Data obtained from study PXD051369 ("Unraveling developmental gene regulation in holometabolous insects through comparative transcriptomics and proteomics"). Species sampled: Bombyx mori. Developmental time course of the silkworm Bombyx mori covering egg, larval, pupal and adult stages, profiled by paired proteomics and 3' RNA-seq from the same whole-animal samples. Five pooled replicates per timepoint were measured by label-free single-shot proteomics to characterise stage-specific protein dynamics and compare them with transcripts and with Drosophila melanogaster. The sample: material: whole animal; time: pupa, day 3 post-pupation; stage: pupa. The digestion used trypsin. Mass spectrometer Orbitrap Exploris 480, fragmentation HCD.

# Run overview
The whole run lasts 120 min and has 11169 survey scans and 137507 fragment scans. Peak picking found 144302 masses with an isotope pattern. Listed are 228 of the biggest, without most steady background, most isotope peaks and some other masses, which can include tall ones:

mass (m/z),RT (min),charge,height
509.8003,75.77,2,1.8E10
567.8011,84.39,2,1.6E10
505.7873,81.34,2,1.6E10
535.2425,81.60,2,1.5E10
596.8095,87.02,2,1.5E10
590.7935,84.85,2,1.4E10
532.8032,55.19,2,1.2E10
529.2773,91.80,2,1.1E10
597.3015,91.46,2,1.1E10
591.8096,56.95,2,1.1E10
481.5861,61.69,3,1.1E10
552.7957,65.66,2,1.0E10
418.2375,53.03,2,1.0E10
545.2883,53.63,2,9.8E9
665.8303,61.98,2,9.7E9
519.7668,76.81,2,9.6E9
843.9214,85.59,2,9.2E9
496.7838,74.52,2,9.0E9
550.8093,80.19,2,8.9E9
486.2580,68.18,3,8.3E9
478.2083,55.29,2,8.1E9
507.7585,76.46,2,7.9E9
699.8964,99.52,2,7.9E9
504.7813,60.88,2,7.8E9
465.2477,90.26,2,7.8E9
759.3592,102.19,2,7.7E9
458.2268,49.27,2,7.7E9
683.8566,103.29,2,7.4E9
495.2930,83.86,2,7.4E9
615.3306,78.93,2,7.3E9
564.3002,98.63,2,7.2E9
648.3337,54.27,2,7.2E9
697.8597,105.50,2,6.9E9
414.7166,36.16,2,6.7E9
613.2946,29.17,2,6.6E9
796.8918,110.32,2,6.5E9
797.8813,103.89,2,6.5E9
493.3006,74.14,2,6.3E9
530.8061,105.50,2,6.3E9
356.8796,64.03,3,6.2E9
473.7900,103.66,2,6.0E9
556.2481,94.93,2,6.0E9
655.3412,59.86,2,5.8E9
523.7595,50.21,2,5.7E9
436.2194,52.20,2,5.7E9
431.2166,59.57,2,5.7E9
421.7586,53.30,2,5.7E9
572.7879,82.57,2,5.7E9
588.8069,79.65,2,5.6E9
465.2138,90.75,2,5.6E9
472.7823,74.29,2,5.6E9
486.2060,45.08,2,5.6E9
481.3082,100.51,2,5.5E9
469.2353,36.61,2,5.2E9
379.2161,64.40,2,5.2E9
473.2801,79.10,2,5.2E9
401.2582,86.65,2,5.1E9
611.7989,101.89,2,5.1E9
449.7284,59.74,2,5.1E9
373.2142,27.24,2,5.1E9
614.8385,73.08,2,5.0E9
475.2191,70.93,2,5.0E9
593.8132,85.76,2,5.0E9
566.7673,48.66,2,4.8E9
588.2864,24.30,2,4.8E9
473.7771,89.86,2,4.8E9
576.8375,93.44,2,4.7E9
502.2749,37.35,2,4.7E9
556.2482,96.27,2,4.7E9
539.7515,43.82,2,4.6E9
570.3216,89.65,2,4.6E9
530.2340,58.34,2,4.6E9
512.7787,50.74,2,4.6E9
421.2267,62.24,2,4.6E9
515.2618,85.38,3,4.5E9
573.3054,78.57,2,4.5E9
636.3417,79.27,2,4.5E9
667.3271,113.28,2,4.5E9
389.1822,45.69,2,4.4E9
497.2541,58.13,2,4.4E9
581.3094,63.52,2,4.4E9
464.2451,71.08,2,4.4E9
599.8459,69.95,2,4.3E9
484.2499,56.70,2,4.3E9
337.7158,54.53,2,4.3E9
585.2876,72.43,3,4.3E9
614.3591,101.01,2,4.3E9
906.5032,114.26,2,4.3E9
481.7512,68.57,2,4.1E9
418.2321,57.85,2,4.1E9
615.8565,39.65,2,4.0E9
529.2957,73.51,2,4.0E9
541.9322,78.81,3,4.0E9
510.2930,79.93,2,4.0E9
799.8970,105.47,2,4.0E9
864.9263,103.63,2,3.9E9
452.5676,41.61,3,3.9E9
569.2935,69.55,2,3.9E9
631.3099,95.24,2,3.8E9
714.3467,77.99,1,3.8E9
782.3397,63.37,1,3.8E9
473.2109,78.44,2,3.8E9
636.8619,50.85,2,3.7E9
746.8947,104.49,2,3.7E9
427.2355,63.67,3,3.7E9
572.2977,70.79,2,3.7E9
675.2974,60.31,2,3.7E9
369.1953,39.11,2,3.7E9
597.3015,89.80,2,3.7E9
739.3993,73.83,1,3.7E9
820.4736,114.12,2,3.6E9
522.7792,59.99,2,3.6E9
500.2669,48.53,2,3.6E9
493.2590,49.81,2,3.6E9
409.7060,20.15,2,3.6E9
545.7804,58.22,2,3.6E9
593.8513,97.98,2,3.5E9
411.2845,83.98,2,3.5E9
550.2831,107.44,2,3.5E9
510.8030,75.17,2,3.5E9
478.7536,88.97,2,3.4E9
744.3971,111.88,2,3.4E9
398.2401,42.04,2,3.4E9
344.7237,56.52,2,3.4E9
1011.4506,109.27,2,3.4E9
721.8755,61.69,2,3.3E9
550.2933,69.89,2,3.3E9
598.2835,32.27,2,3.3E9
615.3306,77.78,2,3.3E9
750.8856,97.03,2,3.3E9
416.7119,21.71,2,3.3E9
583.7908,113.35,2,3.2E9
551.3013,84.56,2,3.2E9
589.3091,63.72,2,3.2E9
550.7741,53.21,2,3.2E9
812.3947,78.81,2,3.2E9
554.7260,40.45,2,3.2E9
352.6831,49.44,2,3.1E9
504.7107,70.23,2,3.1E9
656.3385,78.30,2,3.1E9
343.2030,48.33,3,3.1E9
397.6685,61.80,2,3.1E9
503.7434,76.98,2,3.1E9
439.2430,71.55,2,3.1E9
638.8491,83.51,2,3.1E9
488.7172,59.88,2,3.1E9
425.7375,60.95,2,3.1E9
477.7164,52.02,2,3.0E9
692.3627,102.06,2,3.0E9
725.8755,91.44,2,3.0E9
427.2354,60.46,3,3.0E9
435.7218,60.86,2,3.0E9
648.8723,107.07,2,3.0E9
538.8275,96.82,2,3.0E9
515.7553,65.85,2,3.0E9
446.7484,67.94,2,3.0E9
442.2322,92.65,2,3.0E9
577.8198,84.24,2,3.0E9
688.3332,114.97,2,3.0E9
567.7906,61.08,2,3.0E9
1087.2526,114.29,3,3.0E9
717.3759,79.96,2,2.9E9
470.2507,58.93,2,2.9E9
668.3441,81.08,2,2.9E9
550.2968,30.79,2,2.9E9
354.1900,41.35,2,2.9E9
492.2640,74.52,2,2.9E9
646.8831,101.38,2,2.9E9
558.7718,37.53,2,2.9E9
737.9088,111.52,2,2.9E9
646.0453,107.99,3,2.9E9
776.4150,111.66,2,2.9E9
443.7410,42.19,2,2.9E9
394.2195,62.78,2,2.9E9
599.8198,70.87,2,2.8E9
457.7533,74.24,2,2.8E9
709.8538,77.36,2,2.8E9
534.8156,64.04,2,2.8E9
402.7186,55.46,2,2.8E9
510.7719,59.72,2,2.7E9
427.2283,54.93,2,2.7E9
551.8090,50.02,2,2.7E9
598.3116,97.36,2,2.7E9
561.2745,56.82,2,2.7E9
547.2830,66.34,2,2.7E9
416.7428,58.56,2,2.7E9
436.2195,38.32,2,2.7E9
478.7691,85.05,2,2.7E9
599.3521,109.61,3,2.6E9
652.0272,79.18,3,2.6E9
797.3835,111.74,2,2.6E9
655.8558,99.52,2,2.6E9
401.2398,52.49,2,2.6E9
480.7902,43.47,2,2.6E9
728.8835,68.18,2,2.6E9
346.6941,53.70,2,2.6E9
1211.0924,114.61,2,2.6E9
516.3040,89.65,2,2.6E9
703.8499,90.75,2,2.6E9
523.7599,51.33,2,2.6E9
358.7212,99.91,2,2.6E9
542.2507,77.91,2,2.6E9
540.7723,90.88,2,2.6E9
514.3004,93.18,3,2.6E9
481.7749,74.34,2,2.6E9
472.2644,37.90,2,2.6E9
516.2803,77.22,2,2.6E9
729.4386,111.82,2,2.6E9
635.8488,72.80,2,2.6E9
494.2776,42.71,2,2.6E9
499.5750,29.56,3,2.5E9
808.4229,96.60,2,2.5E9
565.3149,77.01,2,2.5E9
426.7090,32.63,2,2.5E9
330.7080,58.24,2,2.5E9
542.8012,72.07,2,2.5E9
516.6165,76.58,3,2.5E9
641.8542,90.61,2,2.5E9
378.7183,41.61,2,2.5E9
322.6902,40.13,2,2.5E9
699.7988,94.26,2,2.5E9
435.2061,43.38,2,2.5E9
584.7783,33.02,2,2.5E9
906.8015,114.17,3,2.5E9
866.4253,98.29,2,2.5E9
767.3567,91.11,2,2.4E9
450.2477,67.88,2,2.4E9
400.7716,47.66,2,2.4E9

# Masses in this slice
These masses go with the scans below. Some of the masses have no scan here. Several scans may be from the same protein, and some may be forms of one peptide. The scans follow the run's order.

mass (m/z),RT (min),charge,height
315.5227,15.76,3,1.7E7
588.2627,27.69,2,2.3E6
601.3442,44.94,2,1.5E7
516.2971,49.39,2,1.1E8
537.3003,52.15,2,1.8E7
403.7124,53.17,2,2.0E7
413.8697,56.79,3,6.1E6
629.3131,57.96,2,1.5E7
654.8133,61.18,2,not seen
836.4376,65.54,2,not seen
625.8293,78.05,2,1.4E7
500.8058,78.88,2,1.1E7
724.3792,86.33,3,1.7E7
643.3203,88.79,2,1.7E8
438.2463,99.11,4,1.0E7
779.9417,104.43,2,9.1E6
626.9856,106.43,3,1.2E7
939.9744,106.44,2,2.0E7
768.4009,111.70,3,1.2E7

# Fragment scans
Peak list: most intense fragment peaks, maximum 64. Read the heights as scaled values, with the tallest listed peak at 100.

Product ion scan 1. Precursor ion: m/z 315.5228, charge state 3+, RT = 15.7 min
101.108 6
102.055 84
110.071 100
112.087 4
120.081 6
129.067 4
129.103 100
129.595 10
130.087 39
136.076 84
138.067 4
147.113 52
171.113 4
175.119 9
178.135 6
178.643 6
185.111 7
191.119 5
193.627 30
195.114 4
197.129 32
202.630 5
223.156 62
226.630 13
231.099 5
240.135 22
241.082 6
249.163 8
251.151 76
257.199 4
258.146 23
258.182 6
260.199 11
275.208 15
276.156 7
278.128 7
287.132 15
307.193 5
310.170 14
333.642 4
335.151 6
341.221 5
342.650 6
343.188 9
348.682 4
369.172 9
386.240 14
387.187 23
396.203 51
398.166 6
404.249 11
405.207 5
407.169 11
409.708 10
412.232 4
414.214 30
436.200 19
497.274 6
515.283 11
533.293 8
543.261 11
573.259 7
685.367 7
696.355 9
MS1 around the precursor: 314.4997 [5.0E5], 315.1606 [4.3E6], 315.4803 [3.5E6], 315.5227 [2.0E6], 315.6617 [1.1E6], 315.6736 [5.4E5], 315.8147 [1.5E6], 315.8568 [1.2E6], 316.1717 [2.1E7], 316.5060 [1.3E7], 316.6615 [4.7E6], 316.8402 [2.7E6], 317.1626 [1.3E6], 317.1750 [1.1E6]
Peak identities: no assignments
First choice: unassigned

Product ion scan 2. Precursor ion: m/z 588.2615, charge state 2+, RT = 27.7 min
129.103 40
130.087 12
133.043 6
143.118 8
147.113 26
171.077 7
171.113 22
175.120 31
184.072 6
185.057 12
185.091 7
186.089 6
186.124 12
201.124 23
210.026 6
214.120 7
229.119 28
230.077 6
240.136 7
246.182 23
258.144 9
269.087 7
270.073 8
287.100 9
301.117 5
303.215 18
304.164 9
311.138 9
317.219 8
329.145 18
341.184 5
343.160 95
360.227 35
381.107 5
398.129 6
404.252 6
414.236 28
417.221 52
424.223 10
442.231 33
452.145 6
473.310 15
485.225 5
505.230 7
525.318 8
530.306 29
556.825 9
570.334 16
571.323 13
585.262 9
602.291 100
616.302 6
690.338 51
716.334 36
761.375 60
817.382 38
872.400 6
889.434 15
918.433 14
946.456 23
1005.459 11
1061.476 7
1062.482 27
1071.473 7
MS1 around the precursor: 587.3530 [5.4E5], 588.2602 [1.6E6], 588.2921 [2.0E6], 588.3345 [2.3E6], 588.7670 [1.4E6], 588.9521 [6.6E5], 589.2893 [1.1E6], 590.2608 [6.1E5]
Peak identities: imm C(cam) (133.043), y1 (175.120), b2 (230.077), b3-H2O (269.087), b3-NH3 (270.073), b3 (287.100), N[+0.9840]GQ internal (301.117), b4-NH3 (398.129), y4 (417.221), y5 (530.306), y6 (690.338), y7 (761.375), y8-NH3 (872.400), y8 (889.434), y9 (946.456), y10 (1061.476)
First choice: NN[+0.9840]GQAC[+57.0215]IGANR
Assignment confidence: probable
Protein: Succinate-semialdehyde dehydrogenase, mitochondrial (A0A8R1WP59)

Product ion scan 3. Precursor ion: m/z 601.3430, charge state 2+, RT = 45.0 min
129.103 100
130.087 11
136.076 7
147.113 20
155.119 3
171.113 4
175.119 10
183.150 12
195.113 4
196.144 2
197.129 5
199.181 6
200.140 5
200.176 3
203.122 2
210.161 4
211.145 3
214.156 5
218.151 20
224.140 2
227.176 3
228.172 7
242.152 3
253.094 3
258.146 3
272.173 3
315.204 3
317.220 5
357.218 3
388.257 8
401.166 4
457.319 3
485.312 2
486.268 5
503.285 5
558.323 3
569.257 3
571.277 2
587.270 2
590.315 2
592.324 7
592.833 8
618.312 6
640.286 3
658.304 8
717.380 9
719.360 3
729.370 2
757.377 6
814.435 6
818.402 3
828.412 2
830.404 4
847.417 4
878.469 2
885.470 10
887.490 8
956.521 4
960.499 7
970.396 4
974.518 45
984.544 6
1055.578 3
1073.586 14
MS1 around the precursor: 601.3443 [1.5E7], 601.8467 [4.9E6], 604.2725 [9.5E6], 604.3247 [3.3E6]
Peak identities: y1-H2O (129.103), y1-NH3 (130.087), y1 (147.113), GL internal (171.113), y2-H2O (200.140), a2 (200.176), b2-H2O (210.161), b2-NH3 (211.145), y2 (218.151), b2 (228.172), AVA internal (242.152), SGL internal (258.146), b3 (315.204), y3 (317.220), VSGL internal (357.218), y4 (388.257), VDDA internal (401.166), a5 (457.319), b5 (485.312), y5 (503.285), precursor-NH3^2 (592.833), y6 (618.312), y7 (717.380), b8 (814.435), b9 (885.470), y9 (887.490), y10 (974.518), b10 (984.544), b11 (1055.578), y11 (1073.586)
First choice: KVSGLVDDAVAK
Assignment confidence: confident
Protein: Succinate-semialdehyde dehydrogenase, mitochondrial (A0A8R1WP59)

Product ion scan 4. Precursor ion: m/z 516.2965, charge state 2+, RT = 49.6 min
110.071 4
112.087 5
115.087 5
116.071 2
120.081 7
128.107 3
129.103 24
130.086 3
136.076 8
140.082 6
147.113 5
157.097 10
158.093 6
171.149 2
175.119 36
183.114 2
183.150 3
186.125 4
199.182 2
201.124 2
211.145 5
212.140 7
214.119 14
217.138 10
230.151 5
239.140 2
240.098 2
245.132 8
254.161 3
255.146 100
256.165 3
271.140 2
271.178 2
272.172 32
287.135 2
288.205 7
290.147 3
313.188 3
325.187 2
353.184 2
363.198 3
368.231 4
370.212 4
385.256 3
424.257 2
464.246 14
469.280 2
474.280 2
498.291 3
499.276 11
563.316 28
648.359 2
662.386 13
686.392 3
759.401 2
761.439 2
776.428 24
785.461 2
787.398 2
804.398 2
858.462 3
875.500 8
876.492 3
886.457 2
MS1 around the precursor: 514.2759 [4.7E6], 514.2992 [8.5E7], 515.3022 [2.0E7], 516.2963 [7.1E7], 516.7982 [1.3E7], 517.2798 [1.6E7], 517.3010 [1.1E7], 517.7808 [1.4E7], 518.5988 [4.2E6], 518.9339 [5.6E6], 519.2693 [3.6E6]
Peak identities: imm R-NH3 (112.087), a2 (129.103), b2 (157.097), y1-NH3 (158.093), y1 (175.119), b3 (256.165), VVN internal (313.188), b4-NH3 (353.184), y3 (363.198), b4 (370.212), y4 (464.246), b5 (469.280), y5 (563.316), y6 (662.386), y7-NH3 (759.401), y7 (776.428), y8-NH3 (858.462), y8 (875.500)
First choice: GVVNVVTTSR
Assignment confidence: confident
Protein: Succinate-semialdehyde dehydrogenase, mitochondrial (A0A8R1WP59)

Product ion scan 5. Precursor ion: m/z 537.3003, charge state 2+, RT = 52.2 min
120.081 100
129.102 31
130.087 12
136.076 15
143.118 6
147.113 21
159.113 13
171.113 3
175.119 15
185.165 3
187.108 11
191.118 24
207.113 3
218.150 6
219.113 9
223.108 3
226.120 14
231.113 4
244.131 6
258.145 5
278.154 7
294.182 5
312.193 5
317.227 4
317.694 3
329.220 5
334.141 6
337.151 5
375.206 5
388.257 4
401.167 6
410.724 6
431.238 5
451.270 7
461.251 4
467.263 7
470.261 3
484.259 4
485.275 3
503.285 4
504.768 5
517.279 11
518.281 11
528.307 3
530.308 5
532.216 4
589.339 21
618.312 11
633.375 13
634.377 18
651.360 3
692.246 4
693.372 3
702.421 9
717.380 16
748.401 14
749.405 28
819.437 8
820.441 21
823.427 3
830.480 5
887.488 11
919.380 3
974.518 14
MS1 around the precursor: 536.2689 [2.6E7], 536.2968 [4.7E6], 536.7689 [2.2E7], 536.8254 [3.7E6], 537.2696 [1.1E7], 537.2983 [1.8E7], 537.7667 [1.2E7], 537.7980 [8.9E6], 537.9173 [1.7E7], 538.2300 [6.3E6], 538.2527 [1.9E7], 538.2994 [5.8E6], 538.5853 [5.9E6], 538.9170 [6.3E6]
Compared with scan 3, this peptide measures about 128.09 Da lighter. Shared peaks include scan 3's y1, y2, y4, y5, y6, y7, y9 and y10.
Peak identities: y1-H2O (129.102), y1-NH3 (130.087), y1 (147.113), a2 (159.113), b2 (187.108), y2 (218.150), b3-H2O (226.120), b3 (244.131), SGL internal (258.145), y4 (388.257), VDDA internal (401.167), y5-H2O (485.275), y5 (503.285), y6 (618.312), y7 (717.380), y9 (887.488), y10 (974.518)
First choice: VSGLVDDAVAK
Assignment confidence: probable
Protein: Succinate-semialdehyde dehydrogenase, mitochondrial (A0A8R1WP59)

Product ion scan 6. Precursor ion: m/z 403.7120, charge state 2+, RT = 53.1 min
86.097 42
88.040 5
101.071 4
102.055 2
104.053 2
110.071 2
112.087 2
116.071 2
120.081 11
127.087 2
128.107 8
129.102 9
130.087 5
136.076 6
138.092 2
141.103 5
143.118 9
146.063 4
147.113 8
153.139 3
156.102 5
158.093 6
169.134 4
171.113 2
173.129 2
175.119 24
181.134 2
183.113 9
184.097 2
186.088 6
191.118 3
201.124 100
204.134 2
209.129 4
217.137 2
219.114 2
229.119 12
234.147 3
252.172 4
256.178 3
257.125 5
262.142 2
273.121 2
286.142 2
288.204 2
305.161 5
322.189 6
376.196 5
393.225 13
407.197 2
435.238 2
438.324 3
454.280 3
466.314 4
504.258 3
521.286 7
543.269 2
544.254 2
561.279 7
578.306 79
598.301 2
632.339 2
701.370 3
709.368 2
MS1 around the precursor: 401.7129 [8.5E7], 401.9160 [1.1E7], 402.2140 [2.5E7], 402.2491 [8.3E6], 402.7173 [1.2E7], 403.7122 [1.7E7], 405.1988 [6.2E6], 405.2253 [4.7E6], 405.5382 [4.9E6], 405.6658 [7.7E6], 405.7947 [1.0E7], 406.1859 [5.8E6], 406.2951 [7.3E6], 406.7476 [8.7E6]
Peak identities: imm L/I (86.097), a1 (88.040), imm Q (101.071), imm R-NH3 (112.087), imm F (120.081), LG-CO internal (143.118), y1-NH3 (158.093), LG internal (171.113), y1 (175.119), GQ internal (186.088), AF-CO internal (191.118), a2 (201.124), AF internal (219.114), b2 (229.119), GQA internal (257.125), b3 (286.142), y2-NH3 (305.161), y2 (322.189), y3-NH3 (376.196), y3 (393.225), y4-NH3 (504.258), y4 (521.286), y5-NH3 (561.279), y5 (578.306)
First choice: DLGQAFR
Assignment confidence: probable
Protein: Succinate-semialdehyde dehydrogenase, mitochondrial (A0A8R1WP59)

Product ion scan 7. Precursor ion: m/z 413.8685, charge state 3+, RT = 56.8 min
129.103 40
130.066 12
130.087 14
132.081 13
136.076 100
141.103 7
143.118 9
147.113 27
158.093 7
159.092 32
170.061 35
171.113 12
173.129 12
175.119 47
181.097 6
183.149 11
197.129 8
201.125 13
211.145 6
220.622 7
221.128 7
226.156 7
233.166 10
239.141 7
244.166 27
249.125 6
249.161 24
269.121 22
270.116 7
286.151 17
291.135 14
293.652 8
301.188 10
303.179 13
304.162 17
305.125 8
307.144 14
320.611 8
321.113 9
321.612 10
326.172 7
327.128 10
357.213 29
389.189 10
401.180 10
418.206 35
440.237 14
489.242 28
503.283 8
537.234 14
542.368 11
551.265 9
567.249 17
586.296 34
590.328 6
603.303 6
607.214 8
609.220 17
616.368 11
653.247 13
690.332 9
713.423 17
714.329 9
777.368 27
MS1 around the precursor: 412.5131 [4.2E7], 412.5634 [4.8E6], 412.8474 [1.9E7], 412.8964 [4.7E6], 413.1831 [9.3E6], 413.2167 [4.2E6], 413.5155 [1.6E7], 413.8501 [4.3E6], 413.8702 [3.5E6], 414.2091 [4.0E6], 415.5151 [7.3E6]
Peak identities: imm Y (136.076), y1-NH3 (158.093), imm W (159.092), y1 (175.119), y4^2 (220.622), y3-NH3 (286.151), y3 (303.179), y7^2 (389.189), y4 (440.237), y5 (603.303), y6 (690.332), y7 (777.368)
First choice: WYLSSYHAGR
Assignment confidence: confident
Protein: Oxysterol-binding protein (A0A8R2G8L3)

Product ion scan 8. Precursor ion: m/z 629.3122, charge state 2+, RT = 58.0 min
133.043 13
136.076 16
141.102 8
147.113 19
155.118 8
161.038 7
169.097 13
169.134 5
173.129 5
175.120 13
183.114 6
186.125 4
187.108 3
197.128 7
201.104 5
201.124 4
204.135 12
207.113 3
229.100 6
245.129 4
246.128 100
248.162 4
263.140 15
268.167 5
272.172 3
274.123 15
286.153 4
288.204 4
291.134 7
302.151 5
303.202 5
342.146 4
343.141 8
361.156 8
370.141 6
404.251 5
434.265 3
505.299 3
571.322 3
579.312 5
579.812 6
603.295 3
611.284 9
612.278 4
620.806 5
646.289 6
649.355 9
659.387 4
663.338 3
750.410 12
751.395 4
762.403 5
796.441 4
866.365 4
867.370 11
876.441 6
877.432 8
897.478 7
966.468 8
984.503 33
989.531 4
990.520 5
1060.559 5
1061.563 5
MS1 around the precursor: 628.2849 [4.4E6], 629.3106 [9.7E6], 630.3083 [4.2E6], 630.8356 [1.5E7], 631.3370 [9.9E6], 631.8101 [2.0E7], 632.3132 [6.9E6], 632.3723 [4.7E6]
Peak identities: a1 (133.043), y1 (147.113), IS-CO internal (173.129), IS-H2O internal (183.114), y2-H2O (186.125), y2-NH3 (187.108), IS internal (201.124), y2 (204.135), a2 (246.128), b2 (274.123), y3 (303.202), b3-H2O (343.141), b3 (361.156), y4 (404.251), y5 (505.299), precursor-NH3^2 (620.806), y7 (649.355), y8 (750.410), y9 (897.478), y10 (984.503)
First choice: C[+57.0215]ISFTGSTTVGK
Assignment confidence: confident
Protein: Succinate-semialdehyde dehydrogenase, mitochondrial (A0A8R1WP59)

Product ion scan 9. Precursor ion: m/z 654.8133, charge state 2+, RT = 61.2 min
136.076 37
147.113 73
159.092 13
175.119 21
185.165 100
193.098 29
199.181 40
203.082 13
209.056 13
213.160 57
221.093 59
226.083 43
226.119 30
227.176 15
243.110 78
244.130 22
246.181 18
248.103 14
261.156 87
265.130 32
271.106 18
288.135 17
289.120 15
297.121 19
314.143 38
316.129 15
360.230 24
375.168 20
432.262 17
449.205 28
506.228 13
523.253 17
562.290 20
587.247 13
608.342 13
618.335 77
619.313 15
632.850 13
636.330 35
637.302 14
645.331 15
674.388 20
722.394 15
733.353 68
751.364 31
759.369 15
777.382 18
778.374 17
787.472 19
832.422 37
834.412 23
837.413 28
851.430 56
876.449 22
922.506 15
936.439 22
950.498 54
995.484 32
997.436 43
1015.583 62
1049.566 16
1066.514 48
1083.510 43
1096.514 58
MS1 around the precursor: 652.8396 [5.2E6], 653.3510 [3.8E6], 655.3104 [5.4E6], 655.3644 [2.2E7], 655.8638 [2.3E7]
Peak identities: imm Y (136.076), y1 (147.113), imm W (159.092), b2-NH3 (226.083), b2 (243.110), y2 (246.181), b3-NH3 (297.121), b3 (314.143), y3 (432.262), AYVN[+0.9840] internal (449.205), y6 (733.353), y7 (832.422), y8 (995.484), y9 (1066.514)
First choice: NQAYVN[+0.9840]GEWVK
Assignment confidence: probable
Protein: Succinate-semialdehyde dehydrogenase, mitochondrial (A0A8R1WP59)

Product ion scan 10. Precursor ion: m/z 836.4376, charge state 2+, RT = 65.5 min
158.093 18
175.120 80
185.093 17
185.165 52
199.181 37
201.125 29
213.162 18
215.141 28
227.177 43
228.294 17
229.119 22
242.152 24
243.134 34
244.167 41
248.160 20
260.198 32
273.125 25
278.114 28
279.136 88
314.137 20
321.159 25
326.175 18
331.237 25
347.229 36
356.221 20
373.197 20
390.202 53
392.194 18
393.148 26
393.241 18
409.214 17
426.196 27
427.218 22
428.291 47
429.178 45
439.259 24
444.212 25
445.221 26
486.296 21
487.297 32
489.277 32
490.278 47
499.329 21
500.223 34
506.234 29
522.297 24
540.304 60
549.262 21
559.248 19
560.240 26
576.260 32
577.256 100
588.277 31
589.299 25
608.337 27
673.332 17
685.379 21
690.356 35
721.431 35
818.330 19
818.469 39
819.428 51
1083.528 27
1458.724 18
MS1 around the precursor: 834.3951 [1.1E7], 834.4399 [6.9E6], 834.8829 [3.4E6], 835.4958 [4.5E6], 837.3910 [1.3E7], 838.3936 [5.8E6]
Peak identities: no assignments
First choice: no peptide assigned

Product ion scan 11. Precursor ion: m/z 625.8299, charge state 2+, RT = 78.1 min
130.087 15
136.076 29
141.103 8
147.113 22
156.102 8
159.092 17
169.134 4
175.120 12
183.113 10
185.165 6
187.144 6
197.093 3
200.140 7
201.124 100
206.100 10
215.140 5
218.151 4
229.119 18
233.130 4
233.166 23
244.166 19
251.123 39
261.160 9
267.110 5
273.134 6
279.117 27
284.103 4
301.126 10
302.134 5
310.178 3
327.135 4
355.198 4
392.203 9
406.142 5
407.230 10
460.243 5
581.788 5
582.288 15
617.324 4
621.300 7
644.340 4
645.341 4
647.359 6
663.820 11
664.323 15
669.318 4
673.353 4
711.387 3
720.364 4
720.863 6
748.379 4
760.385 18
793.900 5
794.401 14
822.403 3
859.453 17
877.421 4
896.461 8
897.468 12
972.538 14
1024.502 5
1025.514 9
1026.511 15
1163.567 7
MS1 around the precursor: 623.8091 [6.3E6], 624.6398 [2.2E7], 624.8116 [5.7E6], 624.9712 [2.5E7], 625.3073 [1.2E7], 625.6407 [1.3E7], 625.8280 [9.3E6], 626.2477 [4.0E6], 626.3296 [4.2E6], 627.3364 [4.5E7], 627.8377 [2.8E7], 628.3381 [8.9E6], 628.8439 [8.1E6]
Peak identities: y1-NH3 (130.087), y1 (147.113), y2 (244.166), a2 (251.123), b2 (279.117), y3-H2O (355.198), b3 (392.203), y4 (460.243), y6 (673.353), y7 (760.385), y8 (859.453), y9 (972.538)
First choice: MFLVSNVSEPK
Assignment confidence: confident
Protein: Vacuolar protein sorting-associated protein 16 homolog (A0A8R2GBR7)

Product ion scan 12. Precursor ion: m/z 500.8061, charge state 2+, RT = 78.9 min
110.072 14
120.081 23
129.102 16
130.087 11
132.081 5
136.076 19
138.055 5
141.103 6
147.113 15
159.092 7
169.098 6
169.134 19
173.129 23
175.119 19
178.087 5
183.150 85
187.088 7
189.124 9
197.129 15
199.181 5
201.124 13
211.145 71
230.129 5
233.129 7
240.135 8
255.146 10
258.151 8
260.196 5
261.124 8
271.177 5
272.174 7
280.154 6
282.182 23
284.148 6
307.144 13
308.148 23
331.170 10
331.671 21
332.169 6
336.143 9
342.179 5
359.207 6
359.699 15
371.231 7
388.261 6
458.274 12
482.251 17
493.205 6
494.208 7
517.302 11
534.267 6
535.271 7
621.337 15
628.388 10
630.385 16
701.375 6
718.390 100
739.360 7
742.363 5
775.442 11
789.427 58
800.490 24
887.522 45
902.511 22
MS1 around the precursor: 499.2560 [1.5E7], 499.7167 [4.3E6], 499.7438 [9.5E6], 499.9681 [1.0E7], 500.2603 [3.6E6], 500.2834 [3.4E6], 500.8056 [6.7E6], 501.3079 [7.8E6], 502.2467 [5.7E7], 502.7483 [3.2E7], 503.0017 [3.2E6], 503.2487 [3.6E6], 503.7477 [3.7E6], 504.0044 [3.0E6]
Peak identities: y1-H2O (129.102), y1-NH3 (130.087), y1 (147.113), a2 (173.129), b2 (201.124), b3-H2O (240.135), y2 (260.196), b4 (371.231), y3 (388.261), y4 (517.302), y5 (630.385), y7 (800.490), y8 (887.522)
First choice: ISGLLEQLK
Assignment confidence: confident
Protein: Vacuolar protein sorting-associated protein 16 homolog (A0A8R2GBR7)

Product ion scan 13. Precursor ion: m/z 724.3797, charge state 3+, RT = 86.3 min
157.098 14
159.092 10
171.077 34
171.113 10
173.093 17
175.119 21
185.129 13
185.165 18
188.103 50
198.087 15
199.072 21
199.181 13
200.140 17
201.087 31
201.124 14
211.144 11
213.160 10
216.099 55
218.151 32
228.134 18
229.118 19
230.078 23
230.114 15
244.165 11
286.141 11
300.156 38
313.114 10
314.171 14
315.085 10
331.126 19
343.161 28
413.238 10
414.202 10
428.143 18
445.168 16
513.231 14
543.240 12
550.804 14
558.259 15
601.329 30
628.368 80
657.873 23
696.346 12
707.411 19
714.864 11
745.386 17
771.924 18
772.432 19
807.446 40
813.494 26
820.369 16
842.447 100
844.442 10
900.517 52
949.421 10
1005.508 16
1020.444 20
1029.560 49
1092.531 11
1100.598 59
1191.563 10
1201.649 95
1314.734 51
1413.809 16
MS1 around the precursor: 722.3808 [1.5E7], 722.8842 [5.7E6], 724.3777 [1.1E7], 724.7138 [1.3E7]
Peak identities: TA internal (173.093), LA internal (185.129), VI-CO internal (185.165), a2 (188.103), b2-H2O (198.087), b2-NH3 (199.072), y2-H2O (200.140), AE internal (201.087), y2-NH3 (201.124), PL internal (211.144), VI internal (213.160), b2 (216.099), y2 (218.151), NL internal (228.134), EV internal (229.118), DN internal (230.078), AEV internal (300.156), b3-H2O (313.114), LAE internal (314.171), b3 (331.126), DNL internal (343.161), DNLA internal (414.202), b4-NH3 (428.143), b4 (445.168), y11^2 (550.804), b5 (558.259), y12^2 (601.329), y6 (628.368), y13^2 (657.873), y14^2 (707.411), y15^2 (771.924), y15^2+i (772.432), y16^2 (807.446), y8 (813.494), y9 (900.517), y10 (1029.560), y11 (1100.598), y12 (1201.649), y13 (1314.734), y14 (1413.809)
First choice: NTDNLAEVITAESGKPLAEAK
Assignment confidence: confident
Protein: Succinate-semialdehyde dehydrogenase, mitochondrial (A0A8R1WP59)

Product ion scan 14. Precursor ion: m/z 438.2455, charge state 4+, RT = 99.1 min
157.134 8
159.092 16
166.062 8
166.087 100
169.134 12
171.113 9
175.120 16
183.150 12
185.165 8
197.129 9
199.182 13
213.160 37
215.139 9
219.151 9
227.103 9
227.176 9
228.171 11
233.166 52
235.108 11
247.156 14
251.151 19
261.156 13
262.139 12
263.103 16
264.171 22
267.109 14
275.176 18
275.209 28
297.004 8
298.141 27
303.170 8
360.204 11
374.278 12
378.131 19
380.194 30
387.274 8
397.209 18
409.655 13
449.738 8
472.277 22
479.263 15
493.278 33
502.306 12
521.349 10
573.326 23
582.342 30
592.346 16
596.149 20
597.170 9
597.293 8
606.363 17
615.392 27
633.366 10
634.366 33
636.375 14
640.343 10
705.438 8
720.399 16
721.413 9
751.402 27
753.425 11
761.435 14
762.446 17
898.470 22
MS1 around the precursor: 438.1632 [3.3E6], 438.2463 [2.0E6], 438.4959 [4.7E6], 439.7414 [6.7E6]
Peak identities: a2 (233.166), b2 (261.156), y2 (275.209), y3 (374.278), y7^2 (449.738), y4 (521.349), y5 (636.375), b5 (640.343), y6 (751.402), b6 (753.425), y7 (898.470)
First choice: FLIHEIVFDDFVKK
Assignment confidence: confident
Protein: Succinate-semialdehyde dehydrogenase, mitochondrial (A0A8R1WP59)

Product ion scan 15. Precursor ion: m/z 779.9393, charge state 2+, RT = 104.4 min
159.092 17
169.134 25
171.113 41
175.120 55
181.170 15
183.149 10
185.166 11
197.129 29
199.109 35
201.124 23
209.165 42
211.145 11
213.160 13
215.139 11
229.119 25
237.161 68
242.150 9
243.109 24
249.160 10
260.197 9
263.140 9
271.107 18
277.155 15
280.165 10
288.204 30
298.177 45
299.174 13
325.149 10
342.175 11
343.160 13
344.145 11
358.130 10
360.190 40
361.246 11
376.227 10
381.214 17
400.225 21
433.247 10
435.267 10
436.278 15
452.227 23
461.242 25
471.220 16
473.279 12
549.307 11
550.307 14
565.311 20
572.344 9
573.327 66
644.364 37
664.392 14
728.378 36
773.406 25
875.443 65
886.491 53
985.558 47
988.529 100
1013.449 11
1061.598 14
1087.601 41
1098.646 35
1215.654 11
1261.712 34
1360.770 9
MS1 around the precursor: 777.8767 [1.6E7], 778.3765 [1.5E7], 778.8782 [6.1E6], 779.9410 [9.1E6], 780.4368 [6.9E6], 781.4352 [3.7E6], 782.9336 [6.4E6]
Peak identities: a2 (171.113), b2 (199.109), y2 (260.197), b3-H2O (280.165), b3 (298.177), PVY internal (360.190), y3 (361.246), VYL internal (376.227), a4 (433.247), b4 (461.242), PVYL internal (473.279), PVYLV internal (572.344), y5 (573.327), y6 (644.364), y7 (773.406), y8 (886.491), y9 (985.558), y10 (1098.646), y11 (1261.712), y12 (1360.770)
First choice: TPVYLVLEAPDTLK
Assignment confidence: confident
Protein: carbonyl reductase (NADPH) (101742796, A0A8R2AIU7)
Probable second peptide in the scan: LDNQVLFYIYNR [z=2] - y1 (175.120), b2 (229.119), b3 (343.160), y3 (452.227), b4 (471.220), y4 (565.311), y5 (728.378), y6 (875.443), y7 (988.529), y8 (1087.601), y9 (1215.654)

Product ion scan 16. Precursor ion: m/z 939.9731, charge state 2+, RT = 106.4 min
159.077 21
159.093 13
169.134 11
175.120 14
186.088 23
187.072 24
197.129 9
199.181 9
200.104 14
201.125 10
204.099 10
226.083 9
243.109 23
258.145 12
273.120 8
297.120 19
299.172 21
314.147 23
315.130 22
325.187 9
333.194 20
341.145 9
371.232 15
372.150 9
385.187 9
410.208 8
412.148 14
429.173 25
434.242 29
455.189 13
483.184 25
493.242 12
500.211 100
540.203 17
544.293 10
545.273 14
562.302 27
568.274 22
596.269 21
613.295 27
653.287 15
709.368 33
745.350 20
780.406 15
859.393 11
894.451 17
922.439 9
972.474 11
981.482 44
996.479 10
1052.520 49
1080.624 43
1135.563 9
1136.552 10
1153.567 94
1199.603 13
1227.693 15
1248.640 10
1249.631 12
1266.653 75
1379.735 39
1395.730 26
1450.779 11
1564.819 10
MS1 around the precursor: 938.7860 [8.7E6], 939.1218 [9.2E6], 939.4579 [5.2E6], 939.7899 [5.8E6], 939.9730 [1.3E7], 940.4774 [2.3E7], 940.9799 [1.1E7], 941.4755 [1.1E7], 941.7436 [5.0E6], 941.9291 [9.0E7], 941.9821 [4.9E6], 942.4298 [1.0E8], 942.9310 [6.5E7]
Peak identities: a2 (159.077), imm W (159.093), NA internal (186.088), b2 (187.072), AQ internal (200.104), QN internal (243.109), ASN internal (273.120), b3-H2O (297.120), NAL internal (299.172), AQN internal (314.147), b3 (315.130), y2 (333.194), AQNA internal (385.187), b4-NH3 (412.148), b4 (429.173), y3 (434.242), b5-NH3 (483.184), b5 (500.211), y4-H2O (544.293), y4-NH3 (545.273), y4 (562.302), b6-NH3 (596.269), b6 (613.295), y5 (709.368), y6 (780.406), y7 (894.451), y8 (981.482), y9 (1052.520), y10-H2O (1135.563), y10 (1153.567), y11-H2O (1248.640), y11-NH3 (1249.631), y11 (1266.653), y12 (1379.735), y13 (1450.779), y14 (1564.819)
First choice: DAQNALLTASNAFQTWK
Assignment confidence: confident
Protein: Succinate-semialdehyde dehydrogenase, mitochondrial (A0A8R1WP59)

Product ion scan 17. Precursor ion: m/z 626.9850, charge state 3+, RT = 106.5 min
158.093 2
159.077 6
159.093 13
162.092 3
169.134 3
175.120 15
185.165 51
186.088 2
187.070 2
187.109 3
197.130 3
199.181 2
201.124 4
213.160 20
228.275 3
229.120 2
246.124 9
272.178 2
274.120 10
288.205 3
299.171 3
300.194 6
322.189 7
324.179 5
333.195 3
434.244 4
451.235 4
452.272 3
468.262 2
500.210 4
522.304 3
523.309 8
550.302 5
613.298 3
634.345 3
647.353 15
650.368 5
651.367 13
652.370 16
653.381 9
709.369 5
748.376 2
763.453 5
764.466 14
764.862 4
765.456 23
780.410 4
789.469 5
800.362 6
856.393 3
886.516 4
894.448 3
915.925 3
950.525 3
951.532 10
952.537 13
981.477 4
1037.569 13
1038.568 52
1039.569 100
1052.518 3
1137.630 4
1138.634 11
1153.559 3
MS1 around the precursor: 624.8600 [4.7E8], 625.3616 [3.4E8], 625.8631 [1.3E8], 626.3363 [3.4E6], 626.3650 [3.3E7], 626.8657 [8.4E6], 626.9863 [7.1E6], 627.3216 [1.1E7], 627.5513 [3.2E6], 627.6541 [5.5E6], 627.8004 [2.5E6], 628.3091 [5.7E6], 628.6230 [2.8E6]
Same neutral mass as scan 16, at another charge and at about the same time. The peaks in common include scan 16's y2, y3, y5, y6, y7, y8, y9 and y10.
Peak identities: a2 (159.077), imm W (159.093), b2 (187.070), y2 (333.195), y3 (434.244), b5 (500.210), b6 (613.298), y5 (709.369), y6 (780.410), y7 (894.448), y8 (981.477), y9 (1052.518), y10 (1153.559)
First choice: DAQNALLTASNAFQTWK
Assignment confidence: probable
Protein: Succinate-semialdehyde dehydrogenase, mitochondrial (A0A8R1WP59)

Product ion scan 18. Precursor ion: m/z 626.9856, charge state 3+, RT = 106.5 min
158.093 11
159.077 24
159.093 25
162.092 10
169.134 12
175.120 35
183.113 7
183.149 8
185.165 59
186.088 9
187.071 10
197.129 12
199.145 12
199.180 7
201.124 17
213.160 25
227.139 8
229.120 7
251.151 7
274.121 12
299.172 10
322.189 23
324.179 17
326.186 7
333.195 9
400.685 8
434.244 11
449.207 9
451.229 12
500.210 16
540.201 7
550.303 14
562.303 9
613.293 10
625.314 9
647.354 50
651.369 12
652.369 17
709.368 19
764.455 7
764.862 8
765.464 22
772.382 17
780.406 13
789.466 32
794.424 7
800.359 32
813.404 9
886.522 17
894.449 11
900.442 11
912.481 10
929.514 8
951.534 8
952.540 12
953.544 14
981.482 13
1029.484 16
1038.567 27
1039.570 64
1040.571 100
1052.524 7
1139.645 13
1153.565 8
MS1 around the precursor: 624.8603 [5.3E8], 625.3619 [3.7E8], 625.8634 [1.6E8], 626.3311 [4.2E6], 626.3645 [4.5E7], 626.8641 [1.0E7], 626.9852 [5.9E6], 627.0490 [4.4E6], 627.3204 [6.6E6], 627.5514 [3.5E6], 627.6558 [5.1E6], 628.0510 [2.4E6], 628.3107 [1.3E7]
Same precursor as scan 17 and at about the same time. Shared peaks include scan 17's y2, y3, y5, y6, y7, y8, y9 and y10.
Peak identities: a2 (159.077), imm W (159.093), b2 (187.071), y2 (333.195), y3 (434.244), b5 (500.210), y4 (562.303), b6 (613.293), y11-NH3^2 (625.314), y5 (709.368), y6 (780.406), y7 (894.449), y8 (981.482), y9 (1052.524), y10 (1153.565)
First choice: DAQNALLTASNAFQTWK
Assignment confidence: confident
Protein: Succinate-semialdehyde dehydrogenase, mitochondrial (A0A8R1WP59)

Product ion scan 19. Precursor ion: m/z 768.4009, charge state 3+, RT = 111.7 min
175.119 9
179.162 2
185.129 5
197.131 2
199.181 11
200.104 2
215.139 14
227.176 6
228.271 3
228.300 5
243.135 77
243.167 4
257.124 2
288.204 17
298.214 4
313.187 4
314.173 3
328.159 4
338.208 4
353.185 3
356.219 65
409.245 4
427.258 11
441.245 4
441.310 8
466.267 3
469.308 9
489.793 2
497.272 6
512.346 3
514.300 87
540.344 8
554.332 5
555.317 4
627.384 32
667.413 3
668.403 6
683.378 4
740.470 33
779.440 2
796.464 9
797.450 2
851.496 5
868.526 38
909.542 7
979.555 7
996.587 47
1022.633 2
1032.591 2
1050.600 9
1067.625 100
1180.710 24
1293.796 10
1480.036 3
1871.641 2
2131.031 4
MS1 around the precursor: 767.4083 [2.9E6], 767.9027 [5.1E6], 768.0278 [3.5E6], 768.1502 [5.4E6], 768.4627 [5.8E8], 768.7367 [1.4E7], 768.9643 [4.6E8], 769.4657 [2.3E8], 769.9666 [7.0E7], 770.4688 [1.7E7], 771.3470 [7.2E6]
Peak identities: no assignments
First choice: no confident match
Seems to contain ions of: LELIAQQLLPEIR [z=2] - y1 (175.119), b2 (243.135), y2 (288.204), b3 (356.219), y4 (514.300), y5 (627.384), y6 (740.470), y7 (868.526), b8 (909.542), y8 (996.587), y9 (1067.625), y10 (1180.710), y11 (1293.796)

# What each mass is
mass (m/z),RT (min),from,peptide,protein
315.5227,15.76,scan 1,unknown,-
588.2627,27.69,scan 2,NN[+0.9840]GQAC[+57.0215]IGANR,"Succinate-semialdehyde dehydrogenase, mitochondrial (A0A8R1WP59)"
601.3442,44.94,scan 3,KVSGLVDDAVAK,"Succinate-semialdehyde dehydrogenase, mitochondrial (A0A8R1WP59)"
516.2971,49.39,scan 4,GVVNVVTTSR,"Succinate-semialdehyde dehydrogenase, mitochondrial (A0A8R1WP59)"
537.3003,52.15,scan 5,VSGLVDDAVAK,"Succinate-semialdehyde dehydrogenase, mitochondrial (A0A8R1WP59)"
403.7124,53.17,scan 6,DLGQAFR,"Succinate-semialdehyde dehydrogenase, mitochondrial (A0A8R1WP59)"
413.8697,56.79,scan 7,WYLSSYHAGR,Oxysterol-binding protein (A0A8R2G8L3)
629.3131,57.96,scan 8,C[+57.0215]ISFTGSTTVGK,"Succinate-semialdehyde dehydrogenase, mitochondrial (A0A8R1WP59)"
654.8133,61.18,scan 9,NQAYVN[+0.9840]GEWVK,"Succinate-semialdehyde dehydrogenase, mitochondrial (A0A8R1WP59)"
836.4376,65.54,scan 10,unknown,-
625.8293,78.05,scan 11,MFLVSNVSEPK,Vacuolar protein sorting-associated protein 16 homolog (A0A8R2GBR7)
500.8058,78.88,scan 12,ISGLLEQLK,Vacuolar protein sorting-associated protein 16 homolog (A0A8R2GBR7)
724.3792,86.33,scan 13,NTDNLAEVITAESGKPLAEAK,"Succinate-semialdehyde dehydrogenase, mitochondrial (A0A8R1WP59)"
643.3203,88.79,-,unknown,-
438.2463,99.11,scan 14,FLIHEIVFDDFVKK,"Succinate-semialdehyde dehydrogenase, mitochondrial (A0A8R1WP59)"
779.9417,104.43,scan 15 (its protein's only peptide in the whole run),TPVYLVLEAPDTLK,carbonyl reductase (NADPH) (A0A8R2AIU7) (rests on one peptide)
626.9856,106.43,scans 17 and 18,DAQNALLTASNAFQTWK,"Succinate-semialdehyde dehydrogenase, mitochondrial (A0A8R1WP59)"
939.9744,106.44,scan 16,DAQNALLTASNAFQTWK,"Succinate-semialdehyde dehydrogenase, mitochondrial (A0A8R1WP59)"
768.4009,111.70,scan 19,unknown,-

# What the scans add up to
- Scans 2, 3, 4, 5, 6, 8, 9, 13, 14, 16, 17 and 18: 10 peptides of Succinate-semialdehyde dehydrogenase, mitochondrial (A0A8R1WP59). These scans cover residues 35-45, 73-89, 110-130, 228-237, 255-266, 311-335, 367-378 and 451-457 of its 514 residues.
- Scans 11 and 12: 2 peptides of Vacuolar protein sorting-associated protein 16 homolog (A0A8R2GBR7). These scans cover residues 153-163 and 816-824 of its 827 residues.